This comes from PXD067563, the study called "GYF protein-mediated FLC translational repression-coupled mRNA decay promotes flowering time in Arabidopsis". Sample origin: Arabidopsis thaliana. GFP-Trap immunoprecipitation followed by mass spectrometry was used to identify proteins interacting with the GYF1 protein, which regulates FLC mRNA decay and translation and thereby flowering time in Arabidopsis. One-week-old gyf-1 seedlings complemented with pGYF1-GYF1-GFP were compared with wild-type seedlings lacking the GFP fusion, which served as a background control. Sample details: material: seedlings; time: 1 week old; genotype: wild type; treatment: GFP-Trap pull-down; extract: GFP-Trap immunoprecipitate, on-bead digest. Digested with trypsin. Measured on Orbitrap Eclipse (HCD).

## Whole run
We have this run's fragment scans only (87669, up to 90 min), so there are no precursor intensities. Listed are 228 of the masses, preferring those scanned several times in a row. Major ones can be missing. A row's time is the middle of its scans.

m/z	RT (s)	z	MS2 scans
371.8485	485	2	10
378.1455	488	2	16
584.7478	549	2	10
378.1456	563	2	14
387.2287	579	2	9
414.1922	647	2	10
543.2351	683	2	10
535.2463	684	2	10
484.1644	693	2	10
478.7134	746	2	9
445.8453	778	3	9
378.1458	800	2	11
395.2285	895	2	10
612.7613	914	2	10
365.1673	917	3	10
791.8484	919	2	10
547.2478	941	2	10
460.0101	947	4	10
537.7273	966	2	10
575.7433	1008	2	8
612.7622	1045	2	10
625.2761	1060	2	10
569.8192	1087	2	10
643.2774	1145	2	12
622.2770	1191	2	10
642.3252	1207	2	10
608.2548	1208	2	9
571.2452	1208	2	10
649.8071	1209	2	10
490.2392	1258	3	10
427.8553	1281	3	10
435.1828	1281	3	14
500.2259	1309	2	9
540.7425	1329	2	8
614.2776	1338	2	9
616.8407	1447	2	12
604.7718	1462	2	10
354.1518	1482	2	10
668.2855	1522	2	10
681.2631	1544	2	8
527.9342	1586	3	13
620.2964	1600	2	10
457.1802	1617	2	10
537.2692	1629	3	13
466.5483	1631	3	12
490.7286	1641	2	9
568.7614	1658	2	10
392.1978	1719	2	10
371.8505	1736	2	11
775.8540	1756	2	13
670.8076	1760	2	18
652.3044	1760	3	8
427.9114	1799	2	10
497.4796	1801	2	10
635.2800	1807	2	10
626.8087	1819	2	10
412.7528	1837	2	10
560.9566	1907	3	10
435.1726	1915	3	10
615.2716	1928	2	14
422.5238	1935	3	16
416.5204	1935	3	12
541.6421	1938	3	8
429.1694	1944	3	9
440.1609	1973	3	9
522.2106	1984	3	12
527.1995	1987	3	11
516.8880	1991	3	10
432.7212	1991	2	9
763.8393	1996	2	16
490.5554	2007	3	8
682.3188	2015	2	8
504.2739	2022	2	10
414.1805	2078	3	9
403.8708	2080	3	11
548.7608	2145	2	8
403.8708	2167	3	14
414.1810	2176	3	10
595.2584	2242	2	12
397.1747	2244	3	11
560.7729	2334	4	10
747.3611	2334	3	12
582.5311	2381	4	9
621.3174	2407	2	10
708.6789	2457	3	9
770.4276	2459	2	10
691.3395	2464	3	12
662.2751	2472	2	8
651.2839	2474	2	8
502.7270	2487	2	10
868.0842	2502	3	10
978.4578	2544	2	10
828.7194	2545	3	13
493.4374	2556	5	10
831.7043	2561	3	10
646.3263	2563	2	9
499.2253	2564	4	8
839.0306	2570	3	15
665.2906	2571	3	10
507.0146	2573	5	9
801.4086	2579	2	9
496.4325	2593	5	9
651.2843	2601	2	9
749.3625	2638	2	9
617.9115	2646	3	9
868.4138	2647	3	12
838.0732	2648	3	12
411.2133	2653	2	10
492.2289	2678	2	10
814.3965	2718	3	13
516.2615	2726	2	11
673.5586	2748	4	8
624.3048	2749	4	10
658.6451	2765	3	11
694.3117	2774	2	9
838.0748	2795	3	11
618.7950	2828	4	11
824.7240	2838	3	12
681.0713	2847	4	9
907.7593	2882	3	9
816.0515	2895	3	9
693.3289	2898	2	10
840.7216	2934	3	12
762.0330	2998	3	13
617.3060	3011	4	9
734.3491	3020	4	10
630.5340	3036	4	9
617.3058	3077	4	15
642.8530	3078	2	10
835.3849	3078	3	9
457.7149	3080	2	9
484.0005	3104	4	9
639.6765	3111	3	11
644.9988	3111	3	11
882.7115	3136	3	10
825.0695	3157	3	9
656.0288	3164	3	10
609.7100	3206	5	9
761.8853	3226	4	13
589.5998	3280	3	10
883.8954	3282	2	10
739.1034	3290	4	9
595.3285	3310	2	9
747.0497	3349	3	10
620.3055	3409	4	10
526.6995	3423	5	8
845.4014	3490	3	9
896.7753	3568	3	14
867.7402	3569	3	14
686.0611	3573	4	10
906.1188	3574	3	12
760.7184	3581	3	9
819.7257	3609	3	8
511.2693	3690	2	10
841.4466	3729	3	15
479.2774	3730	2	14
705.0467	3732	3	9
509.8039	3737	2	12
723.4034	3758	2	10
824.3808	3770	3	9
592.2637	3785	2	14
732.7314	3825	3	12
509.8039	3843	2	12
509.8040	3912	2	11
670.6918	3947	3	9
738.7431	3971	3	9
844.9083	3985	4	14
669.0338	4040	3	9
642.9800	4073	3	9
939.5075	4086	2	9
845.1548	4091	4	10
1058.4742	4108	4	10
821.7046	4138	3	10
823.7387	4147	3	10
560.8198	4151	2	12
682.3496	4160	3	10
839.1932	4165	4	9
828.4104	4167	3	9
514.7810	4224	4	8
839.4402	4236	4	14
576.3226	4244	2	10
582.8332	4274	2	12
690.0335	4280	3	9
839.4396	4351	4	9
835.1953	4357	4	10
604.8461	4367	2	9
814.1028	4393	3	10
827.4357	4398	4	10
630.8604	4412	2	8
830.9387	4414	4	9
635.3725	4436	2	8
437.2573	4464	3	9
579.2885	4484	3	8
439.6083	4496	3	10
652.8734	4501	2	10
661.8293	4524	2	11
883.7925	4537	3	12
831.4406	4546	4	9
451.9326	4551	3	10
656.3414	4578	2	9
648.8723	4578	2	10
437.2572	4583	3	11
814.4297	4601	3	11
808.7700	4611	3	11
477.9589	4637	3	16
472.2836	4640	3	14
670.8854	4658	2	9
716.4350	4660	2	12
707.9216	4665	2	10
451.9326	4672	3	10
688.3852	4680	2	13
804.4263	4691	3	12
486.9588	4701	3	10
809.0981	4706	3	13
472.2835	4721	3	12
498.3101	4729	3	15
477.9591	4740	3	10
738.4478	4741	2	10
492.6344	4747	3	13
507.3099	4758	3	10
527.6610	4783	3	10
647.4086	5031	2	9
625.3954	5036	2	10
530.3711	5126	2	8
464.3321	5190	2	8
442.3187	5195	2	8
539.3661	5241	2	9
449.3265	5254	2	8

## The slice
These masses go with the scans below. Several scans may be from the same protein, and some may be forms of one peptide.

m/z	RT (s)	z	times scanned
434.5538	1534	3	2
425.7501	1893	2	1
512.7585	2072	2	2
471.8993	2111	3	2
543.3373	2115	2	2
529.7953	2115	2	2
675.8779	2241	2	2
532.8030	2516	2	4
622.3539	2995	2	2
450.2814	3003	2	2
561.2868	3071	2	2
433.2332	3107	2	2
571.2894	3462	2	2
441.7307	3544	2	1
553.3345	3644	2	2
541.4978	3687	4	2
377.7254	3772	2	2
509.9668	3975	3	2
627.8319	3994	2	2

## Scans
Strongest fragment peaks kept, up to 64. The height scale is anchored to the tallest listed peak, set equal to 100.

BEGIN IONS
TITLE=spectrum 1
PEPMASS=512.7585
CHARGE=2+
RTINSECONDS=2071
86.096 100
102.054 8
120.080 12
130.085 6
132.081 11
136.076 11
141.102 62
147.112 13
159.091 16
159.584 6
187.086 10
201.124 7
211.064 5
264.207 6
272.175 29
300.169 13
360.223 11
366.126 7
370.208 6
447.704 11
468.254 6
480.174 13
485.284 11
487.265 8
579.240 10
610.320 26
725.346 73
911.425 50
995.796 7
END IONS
Possible sequences:
1. IWDSYNVK, probability 0.99
Interpreted peaks: 147.112 is y1 +K, 360.223 is y3 +NV, 610.320 is y5 +SY, 725.346 is y6 +D, 911.425 is y7 +W, 300.169 is b2 +IW, 130.085 is y1-NH3, 447.704 is y7-NH3²⁺, 272.175 is a2, 366.126 is DSY internal, 480.174 is DSYN internal, 86.096 is L/I immonium, 136.076 is Y immonium, 159.091 is W immonium

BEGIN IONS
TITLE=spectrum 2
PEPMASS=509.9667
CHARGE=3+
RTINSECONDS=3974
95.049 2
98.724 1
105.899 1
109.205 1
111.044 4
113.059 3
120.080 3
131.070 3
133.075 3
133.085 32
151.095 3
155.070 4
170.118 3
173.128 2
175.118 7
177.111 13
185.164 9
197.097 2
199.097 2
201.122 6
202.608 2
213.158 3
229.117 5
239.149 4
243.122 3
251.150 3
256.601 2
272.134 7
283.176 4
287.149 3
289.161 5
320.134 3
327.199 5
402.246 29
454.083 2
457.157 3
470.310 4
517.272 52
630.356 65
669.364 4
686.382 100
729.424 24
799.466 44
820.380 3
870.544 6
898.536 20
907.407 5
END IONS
Possible sequences:
1. RLSLTDIVIDINR, probability 0.99
Interpreted peaks: 175.118 is y1 +R, 289.161 is y2 +N, 402.246 is y3 +I, 517.272 is y4 +D, 630.356 is y5 +I, 729.424 is y6 +V, 470.310 is b4, 686.382 is b6 +TD, 799.466 is b7 +I, 898.536 is b8 +V, 272.134 is y2-NH3, 870.544 is a8, 173.128 is LS-CO internal, 185.164 is IV-CO internal, 201.122 is LS internal, 213.158 is IV internal, 229.117 is DI internal

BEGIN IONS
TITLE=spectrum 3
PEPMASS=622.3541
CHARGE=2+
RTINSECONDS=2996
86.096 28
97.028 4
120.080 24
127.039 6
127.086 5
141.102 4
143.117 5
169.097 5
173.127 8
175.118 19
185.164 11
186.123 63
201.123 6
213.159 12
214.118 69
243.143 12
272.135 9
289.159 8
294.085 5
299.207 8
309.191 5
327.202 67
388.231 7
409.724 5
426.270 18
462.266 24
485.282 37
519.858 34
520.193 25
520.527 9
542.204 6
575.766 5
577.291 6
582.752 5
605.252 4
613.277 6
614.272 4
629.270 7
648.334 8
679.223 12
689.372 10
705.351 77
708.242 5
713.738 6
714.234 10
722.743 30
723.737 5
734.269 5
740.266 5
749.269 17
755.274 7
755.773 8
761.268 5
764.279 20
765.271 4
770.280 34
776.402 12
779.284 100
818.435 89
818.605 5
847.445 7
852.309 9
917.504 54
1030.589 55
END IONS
Possible sequences:
1. NVLVIGADSLSR, probability 0.99
Interpreted peaks: 175.118 is y1 +R, 462.266 is y4 +SLS, 577.291 is y5 +D, 648.334 is y6 +A, 705.351 is y7 +G, 818.435 is y8 +I, 409.724 is y8²⁺, 917.504 is y9 +V, 1030.589 is y10 +L, 214.118 is b2 +NV, 327.202 is b3 +L, 426.270 is b4 +V, 309.191 is b3-H2O, 186.123 is a2, 299.207 is a3, 173.127 is SL-CO internal, 185.164 is VL-CO internal, 201.123 is SL internal, 213.159 is VL internal, 86.096 is L/I immonium

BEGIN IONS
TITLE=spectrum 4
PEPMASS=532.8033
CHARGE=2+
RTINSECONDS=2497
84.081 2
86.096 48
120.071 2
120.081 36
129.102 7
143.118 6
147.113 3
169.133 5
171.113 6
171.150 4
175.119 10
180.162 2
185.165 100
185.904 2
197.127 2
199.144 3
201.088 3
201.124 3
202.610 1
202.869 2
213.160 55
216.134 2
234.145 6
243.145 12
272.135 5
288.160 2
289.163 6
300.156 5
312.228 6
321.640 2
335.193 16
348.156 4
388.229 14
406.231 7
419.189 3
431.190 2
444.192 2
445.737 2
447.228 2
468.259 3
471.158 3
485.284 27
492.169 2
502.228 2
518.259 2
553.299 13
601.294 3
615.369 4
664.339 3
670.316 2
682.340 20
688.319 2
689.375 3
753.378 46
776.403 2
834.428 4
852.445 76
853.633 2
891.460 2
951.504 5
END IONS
Possible sequences:
1. LVVAEFATSK, probability 0.99
Interpreted peaks: 147.113 is y1 +K, 234.145 is y2 +S, 335.193 is y3 +T, 406.231 is y4 +A, 553.299 is y5 +F, 682.340 is y6 +E, 753.378 is y7 +A, 852.445 is y8 +V, 213.160 is b2 +LV, 312.228 is b3 +V, 129.102 is y1-H2O, 216.134 is y2-H2O, 185.165 is a2, 143.118 is VA-CO internal, 171.113 is VA internal, 171.150 is VV-CO internal, 199.144 is VV internal, 201.088 is AE internal, 300.156 is VAE internal, 348.156 is AEF internal, 84.081 is K-NH3 immonium, 86.096 is L/I immonium, 120.081 is F immonium

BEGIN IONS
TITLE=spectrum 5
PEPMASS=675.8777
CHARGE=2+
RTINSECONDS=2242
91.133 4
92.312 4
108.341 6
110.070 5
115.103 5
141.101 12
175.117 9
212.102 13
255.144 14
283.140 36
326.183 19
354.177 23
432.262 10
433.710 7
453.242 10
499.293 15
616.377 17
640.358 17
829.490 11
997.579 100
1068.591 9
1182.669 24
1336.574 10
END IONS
Possible sequences:
1. APGGAPANVAIAVSR, probability 0.99
Interpreted peaks: 175.117 is y1 +R, 432.262 is y4 +AVS, 616.377 is y6 +AI, 829.490 is y8 +NV, 997.579 is y10 +PA, 499.293 is y10²⁺, 1182.669 is y13 +GGA, 640.358 is y14²⁺ +P, 283.140 is b4, 354.177 is b5 +A, 141.101 is a2, 255.144 is a4, 326.183 is a5, 212.102 is PGG internal

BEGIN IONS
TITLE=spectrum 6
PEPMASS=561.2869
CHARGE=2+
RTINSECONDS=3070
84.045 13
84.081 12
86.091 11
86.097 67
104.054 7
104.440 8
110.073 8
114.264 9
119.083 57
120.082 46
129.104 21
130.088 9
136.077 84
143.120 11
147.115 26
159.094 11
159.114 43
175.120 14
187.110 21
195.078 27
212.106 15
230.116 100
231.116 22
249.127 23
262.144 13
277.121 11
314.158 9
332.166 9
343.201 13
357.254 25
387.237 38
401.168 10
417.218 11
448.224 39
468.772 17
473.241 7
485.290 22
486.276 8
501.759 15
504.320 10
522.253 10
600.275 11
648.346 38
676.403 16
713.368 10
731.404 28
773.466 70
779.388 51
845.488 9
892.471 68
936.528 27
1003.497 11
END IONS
Possible sequences:
1. TQIMSIWDK, probability 0.99
Interpreted peaks: 147.115 is y1 +K, 262.144 is y2 +D, 448.224 is y3 +W, 648.346 is y5 +SI, 779.388 is y6 +M, 892.471 is y7 +I, 230.116 is b2 +TQ, 343.201 is b3 +I, 129.104 is y1-H2O, 130.088 is y1-NH3, 1003.497 is y8-NH3, 501.759 is y8-H2O²⁺, 212.106 is b2-H2O, 314.158 is IMS-H2O internal, 332.166 is IMS internal, 84.045 is Q-NH3 immonium, 84.081 is K-NH3 immonium, 86.097 is L/I immonium, 104.054 is M immonium, 159.094 is W immonium
Probably co-isolated: SVYPTAFPLK/2 at m/z 561.81, with 187.110 is b2, 357.254 is y3, 504.320 is y4, 773.466 is y7, 936.528 is y8

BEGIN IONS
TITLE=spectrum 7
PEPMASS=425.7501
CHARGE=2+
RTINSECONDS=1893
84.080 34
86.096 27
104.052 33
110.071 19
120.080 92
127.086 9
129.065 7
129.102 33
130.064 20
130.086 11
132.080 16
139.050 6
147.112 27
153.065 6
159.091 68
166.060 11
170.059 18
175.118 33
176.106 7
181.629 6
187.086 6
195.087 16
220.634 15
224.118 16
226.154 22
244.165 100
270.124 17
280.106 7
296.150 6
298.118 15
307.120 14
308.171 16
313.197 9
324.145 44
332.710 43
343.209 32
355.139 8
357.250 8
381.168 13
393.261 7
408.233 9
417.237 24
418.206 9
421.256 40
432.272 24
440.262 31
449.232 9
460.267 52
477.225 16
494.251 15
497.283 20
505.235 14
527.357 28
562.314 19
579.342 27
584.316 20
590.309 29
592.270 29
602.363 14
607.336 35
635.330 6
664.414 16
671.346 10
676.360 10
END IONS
Possible sequences:
1. WHGLLPK, probability 0.99
Interpreted peaks: 147.112 is y1 +K, 244.165 is y2 +P, 357.250 is y3 +L, 527.357 is y5 +GL, 664.414 is y6 +H, 332.710 is y6²⁺, 324.145 is b2 +WH, 381.168 is b3 +G, 494.251 is b4 +L, 607.336 is b5 +L, 129.102 is y1-H2O, 130.086 is y1-NH3, 226.154 is y2-H2O, 296.150 is a2, 579.342 is a5, 417.237 is parent-NH3²⁺, 308.171 is HGL internal, 421.256 is HGLL internal, 84.080 is K-NH3 immonium, 86.096 is L/I immonium, 110.071 is H immonium, 159.091 is W immonium
Probably co-isolated: RVGFFSSGPPAR/3 at m/z 426.56, with 175.118 is y1, 313.197 is b3, 343.209 is y3, 440.262 is y4, 460.267 is b4, 497.283 is y5, 584.316 is y6, 671.346 is y7

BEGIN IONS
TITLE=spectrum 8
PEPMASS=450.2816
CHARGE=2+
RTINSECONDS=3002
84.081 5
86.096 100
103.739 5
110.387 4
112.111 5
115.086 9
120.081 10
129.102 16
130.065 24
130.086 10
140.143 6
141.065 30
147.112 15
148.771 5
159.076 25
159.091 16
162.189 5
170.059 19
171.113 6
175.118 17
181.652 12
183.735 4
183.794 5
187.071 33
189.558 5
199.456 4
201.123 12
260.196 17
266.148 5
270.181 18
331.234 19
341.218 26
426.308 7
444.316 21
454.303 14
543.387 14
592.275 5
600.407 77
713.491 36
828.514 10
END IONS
Possible sequences:
1. ADLGVLALK, probability 0.99
Interpreted peaks: 147.112 is y1 +K, 260.196 is y2 +L, 331.234 is y3 +A, 444.316 is y4 +L, 543.387 is y5 +V, 600.407 is y6 +G, 713.491 is y7 +L, 828.514 is y8 +D, 187.071 is b2 +AD, 129.102 is y1-H2O, 130.086 is y1-NH3, 426.308 is y4-H2O, 159.076 is a2, 171.113 is LG internal, 270.181 is LGV internal, 341.218 is GVLA internal, 84.081 is K-NH3 immonium, 86.096 is L/I immonium

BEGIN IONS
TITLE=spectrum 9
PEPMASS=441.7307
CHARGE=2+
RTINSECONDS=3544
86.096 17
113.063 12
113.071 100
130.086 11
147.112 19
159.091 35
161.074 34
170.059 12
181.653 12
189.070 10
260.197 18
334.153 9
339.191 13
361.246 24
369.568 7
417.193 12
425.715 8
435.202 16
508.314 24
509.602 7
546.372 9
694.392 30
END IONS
Possible sequences:
1. GMWFTLK, probability 0.99
Interpreted peaks: 147.112 is y1 +K, 260.197 is y2 +L, 361.246 is y3 +T, 508.314 is y4 +F, 694.392 is y5 +W, 189.070 is b2 +GM, 130.086 is y1-NH3, 339.191 is y5-NH3²⁺, 161.074 is a2, 334.153 is WF internal, 417.193 is WFT-H2O internal, 435.202 is WFT internal, 86.096 is L/I immonium, 159.091 is W immonium

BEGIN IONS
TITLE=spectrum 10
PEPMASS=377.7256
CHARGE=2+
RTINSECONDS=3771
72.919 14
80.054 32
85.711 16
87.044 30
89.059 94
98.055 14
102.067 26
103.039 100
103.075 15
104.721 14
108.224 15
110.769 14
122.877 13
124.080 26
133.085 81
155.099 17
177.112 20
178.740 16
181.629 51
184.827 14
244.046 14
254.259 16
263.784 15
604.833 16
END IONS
Possible sequences: none found

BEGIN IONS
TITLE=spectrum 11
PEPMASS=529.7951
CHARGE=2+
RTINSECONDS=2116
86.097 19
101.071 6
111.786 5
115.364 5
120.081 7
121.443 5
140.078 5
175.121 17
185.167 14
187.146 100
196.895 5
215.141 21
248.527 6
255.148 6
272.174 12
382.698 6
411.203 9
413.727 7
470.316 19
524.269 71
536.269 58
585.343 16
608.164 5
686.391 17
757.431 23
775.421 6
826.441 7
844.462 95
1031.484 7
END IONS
Possible sequences:
1. TLSATDVVPR, probability 0.99
Interpreted peaks: 175.121 is y1 +R, 272.174 is y2 +P, 470.316 is y4 +VV, 585.343 is y5 +D, 686.391 is y6 +T, 757.431 is y7 +A, 844.462 is y8 +S, 215.141 is b2 +TL, 255.148 is y2-NH3, 413.727 is y8-H2O²⁺, 187.146 is a2, 86.097 is L/I immonium

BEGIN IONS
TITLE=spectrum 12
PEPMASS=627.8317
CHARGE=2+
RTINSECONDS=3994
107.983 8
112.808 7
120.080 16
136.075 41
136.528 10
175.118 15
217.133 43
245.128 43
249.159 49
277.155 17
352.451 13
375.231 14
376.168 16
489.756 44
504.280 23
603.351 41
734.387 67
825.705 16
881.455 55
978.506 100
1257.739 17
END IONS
Possible sequences:
1. IYPFMVELSR, probability 0.99
Interpreted peaks: 175.118 is y1 +R, 375.231 is y3 +LS, 504.280 is y4 +E, 603.351 is y5 +V, 734.387 is y6 +M, 881.455 is y7 +F, 978.506 is y8 +P, 489.756 is y8²⁺, 277.155 is b2 +IY, 245.128 is y2-NH3, 249.159 is a2, 376.168 is PFM internal, 120.080 is F immonium, 136.075 is Y immonium

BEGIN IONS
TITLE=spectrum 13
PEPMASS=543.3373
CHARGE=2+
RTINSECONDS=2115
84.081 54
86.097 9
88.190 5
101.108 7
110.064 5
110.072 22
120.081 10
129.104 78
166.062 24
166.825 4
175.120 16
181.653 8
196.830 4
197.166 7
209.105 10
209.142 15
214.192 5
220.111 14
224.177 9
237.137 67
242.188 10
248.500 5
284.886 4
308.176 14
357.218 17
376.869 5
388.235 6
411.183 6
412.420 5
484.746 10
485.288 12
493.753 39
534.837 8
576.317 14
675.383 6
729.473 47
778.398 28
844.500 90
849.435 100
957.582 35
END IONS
Possible sequences:
1. KLDQKNIVK, probability 0.90
Interpreted peaks: 729.473 is y6, 844.500 is y7 +D, 957.582 is y8 +L, 242.188 is b2 +KL, 357.218 is b3 +D, 129.104 is y1-H2O, 224.177 is b2-H2O, 101.108 is a1, 214.192 is a2, 534.837 is parent-NH3²⁺, 84.081 is K-NH3 immonium, 86.097 is L/I immonium

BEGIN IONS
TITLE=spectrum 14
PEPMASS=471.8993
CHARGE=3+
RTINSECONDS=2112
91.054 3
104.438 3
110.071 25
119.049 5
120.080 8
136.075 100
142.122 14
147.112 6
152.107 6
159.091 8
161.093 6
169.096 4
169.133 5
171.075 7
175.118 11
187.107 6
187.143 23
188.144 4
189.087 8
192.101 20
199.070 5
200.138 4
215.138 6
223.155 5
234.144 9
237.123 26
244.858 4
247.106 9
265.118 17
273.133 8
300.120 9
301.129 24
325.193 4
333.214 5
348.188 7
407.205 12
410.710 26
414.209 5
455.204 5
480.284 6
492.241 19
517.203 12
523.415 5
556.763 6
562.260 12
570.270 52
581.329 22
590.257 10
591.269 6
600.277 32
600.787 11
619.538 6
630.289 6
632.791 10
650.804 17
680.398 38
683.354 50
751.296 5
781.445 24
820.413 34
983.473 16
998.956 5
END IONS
Possible sequences:
1. LTSEYHIYMTR, probability 0.99
Interpreted peaks: 175.118 is y1 +R, 407.205 is y3 +MT, 570.270 is y4 +Y, 683.354 is y5 +I, 820.413 is y6 +H, 410.710 is y6²⁺, 983.473 is y7 +Y, 492.241 is y7²⁺, 556.763 is y8²⁺ +E, 600.277 is y9²⁺ +S, 650.804 is y10²⁺ +T, 215.138 is b2 +LT, 591.269 is y9-H2O²⁺, 187.143 is a2, 161.093 is TS-CO internal, 171.075 is TS-H2O internal, 189.087 is TS internal, 273.133 is YH-CO internal, 301.129 is YH internal, 517.203 is SEYH internal, 110.071 is H immonium, 136.075 is Y immonium
Probably co-isolated: YTVTFVSK/2 at m/z 472.76, with 147.112 is y1, 234.144 is y2, 265.118 is b2, 333.214 is y3, 480.284 is y4, 581.329 is y5, 680.398 is y6, 781.445 is y7

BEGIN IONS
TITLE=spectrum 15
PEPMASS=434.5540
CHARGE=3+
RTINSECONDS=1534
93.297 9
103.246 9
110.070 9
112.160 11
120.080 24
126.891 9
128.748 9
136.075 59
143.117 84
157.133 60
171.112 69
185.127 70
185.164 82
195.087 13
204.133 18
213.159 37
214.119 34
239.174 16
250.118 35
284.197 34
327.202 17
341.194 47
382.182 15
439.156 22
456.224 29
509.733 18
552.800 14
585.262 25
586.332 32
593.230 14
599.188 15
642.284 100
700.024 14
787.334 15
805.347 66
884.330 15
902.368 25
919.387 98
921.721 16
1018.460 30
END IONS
Possible sequences:
1. VALVNYGEDHGK, probability 0.99
Interpreted peaks: 204.133 is y2 +GK, 341.194 is y3 +H, 456.224 is y4 +D, 585.262 is y5 +E, 642.284 is y6 +G, 805.347 is y7 +Y, 919.387 is y8 +N, 1018.460 is y9 +V, 509.733 is y9²⁺, 171.112 is b2 +VA, 284.197 is b3 +L, 787.334 is y7-H2O, 902.368 is y8-NH3, 143.117 is a2, 157.133 is AL-CO internal, 185.127 is AL internal, 185.164 is LV-CO internal, 195.087 is HG internal, 213.159 is LV internal, 214.119 is VN internal, 327.202 is LVN internal, 439.156 is GEDH internal, 110.070 is H immonium, 136.075 is Y immonium

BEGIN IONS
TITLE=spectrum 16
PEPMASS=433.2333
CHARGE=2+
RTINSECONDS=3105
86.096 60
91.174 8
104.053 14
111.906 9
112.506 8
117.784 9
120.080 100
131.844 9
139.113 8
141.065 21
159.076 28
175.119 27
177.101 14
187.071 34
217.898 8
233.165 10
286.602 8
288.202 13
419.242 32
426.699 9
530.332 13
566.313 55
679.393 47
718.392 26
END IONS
Possible sequences:
1. GELFMLR, probability 0.99
Interpreted peaks: 175.119 is y1 +R, 288.202 is y2 +L, 419.242 is y3 +M, 566.313 is y4 +F, 679.393 is y5 +L, 187.071 is b2 +GE, 159.076 is a2, 86.096 is L/I immonium, 104.053 is M immonium, 120.080 is F immonium

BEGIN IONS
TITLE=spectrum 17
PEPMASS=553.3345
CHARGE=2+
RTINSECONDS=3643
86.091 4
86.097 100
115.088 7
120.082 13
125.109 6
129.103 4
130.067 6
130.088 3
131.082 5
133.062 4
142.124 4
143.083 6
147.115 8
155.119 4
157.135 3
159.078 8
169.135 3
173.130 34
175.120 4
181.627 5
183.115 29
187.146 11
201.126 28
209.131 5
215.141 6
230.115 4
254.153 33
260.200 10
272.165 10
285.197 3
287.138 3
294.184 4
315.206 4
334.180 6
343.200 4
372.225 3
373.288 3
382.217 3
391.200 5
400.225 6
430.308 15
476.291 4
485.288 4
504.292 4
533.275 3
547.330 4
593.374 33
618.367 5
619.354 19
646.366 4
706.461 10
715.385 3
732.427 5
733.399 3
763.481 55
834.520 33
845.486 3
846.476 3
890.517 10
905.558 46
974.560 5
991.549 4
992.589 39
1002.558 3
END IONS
Possible sequences:
1. LSAAGIYGILK, probability 0.99
Interpreted peaks: 147.115 is y1 +K, 260.200 is y2 +L, 373.288 is y3 +I, 430.308 is y4 +G, 593.374 is y5 +Y, 706.461 is y6 +I, 763.481 is y7 +G, 834.520 is y8 +A, 905.558 is y9 +A, 992.589 is y10 +S, 201.126 is b2 +LS, 272.165 is b3 +A, 343.200 is b4 +A, 400.225 is b5 +G, 733.399 is b8 +IYG, 846.476 is b9 +I, 129.103 is y1-H2O, 130.088 is y1-NH3, 183.115 is b2-H2O, 254.153 is b3-H2O, 382.217 is b5-H2O, 715.385 is b8-H2O, 173.130 is a2, 315.206 is a4, 115.088 is AA-CO internal, 131.082 is SA-CO internal, 143.083 is AA internal, 159.078 is SA internal, 230.115 is SAA internal, 287.138 is SAAG internal, 334.180 is GIY internal, 391.200 is GIYG internal, 86.097 is L/I immonium

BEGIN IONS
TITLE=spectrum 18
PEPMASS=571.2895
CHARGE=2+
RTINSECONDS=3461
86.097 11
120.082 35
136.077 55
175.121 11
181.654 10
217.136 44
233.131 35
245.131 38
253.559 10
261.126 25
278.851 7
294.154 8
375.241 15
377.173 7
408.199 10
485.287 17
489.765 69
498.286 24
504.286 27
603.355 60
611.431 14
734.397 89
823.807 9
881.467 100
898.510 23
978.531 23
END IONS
Compared with scan 12, the neutral mass is about 113.08 Da lighter. The peaks in common include that scan's y1, y3, y4, y5, y6, y7 and y8²⁺.
Possible sequences:
1. YPFMVELSR, probability 0.99
Interpreted peaks: 175.121 is y1 +R, 375.241 is y3 +LS, 504.286 is y4 +E, 603.355 is y5 +V, 734.397 is y6 +M, 881.467 is y7 +F, 978.531 is y8 +P, 489.765 is y8²⁺, 261.126 is b2 +YP, 408.199 is b3 +F, 245.131 is y2-NH3, 233.131 is a2, 86.097 is L/I immonium, 120.082 is F immonium, 136.077 is Y immonium

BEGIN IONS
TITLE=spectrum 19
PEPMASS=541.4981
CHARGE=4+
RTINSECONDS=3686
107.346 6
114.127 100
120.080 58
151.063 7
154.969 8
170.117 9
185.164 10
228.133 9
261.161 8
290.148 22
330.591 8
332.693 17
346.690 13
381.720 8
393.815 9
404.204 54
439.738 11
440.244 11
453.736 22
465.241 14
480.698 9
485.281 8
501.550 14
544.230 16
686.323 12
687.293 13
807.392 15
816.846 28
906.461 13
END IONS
Possible sequences: no confident match

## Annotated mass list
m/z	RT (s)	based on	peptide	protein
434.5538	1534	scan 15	VALVNYGEDHGK	RPL14B
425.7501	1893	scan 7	WHGLLPK	HXK1 (or a close relative)
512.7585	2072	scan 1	IWDSYNVK	CCT3
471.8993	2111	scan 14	LTSEYHIYMTR	ASP1
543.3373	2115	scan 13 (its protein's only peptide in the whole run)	KLDQKNIVK	GMI1 (rests on one peptide)
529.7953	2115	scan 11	TLSATDVVPR	EXPB3
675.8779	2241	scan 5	APGGAPANVAIAVSR	At2g31390 (or a close relative)
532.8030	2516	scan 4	LVVAEFATSK	CDSP32
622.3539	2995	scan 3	NVLVIGADSLSR	At1g62640
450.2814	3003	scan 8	ADLGVLALK	TIF3H1
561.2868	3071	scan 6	TQIMSIWDK	At2g31390 (or a close relative)
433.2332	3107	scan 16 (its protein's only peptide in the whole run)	GELFMLR	RPL29 (rests on one peptide)
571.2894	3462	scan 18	YPFMVELSR	CDSP32
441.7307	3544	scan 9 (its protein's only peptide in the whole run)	GMWFTLK	GDI1 (rests on one peptide)
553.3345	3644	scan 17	LSAAGIYGILK	HXK1 (or a close relative)
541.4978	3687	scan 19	unassigned	-
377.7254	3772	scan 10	unassigned	-
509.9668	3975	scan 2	RLSLTDIVIDINR	RPL14B (or a close relative)
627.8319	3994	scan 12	IYPFMVELSR	CDSP32

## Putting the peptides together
- Scans 2 and 15: 2 peptides of Large ribosomal subunit protein eL14y (RPL14B, Q9T043). These scans cover residues 12-23 and 52-64 of its 134 residues. 1 of the peptides could also come from a close relative.
- Scans 4, 12 and 18: 3 peptides of Thioredoxin-like protein CDSP32, chloroplastic (CDSP32, Q9SGS4). These scans cover residues 95-104 and 111-120 of its 302 residues.
- Scans 5 and 6: 2 peptides of Probable fructokinase-1 (At2g31390, Q9SID0). These scans cover residues 38-52 and 186-194 of its 325 residues. Each could also come from a close relative.
- Scans 7 and 17: 2 peptides of Hexokinase-1 (HXK1, Q42525). These scans cover residues 269-275 and 409-419 of its 496 residues. Each could also come from a close relative.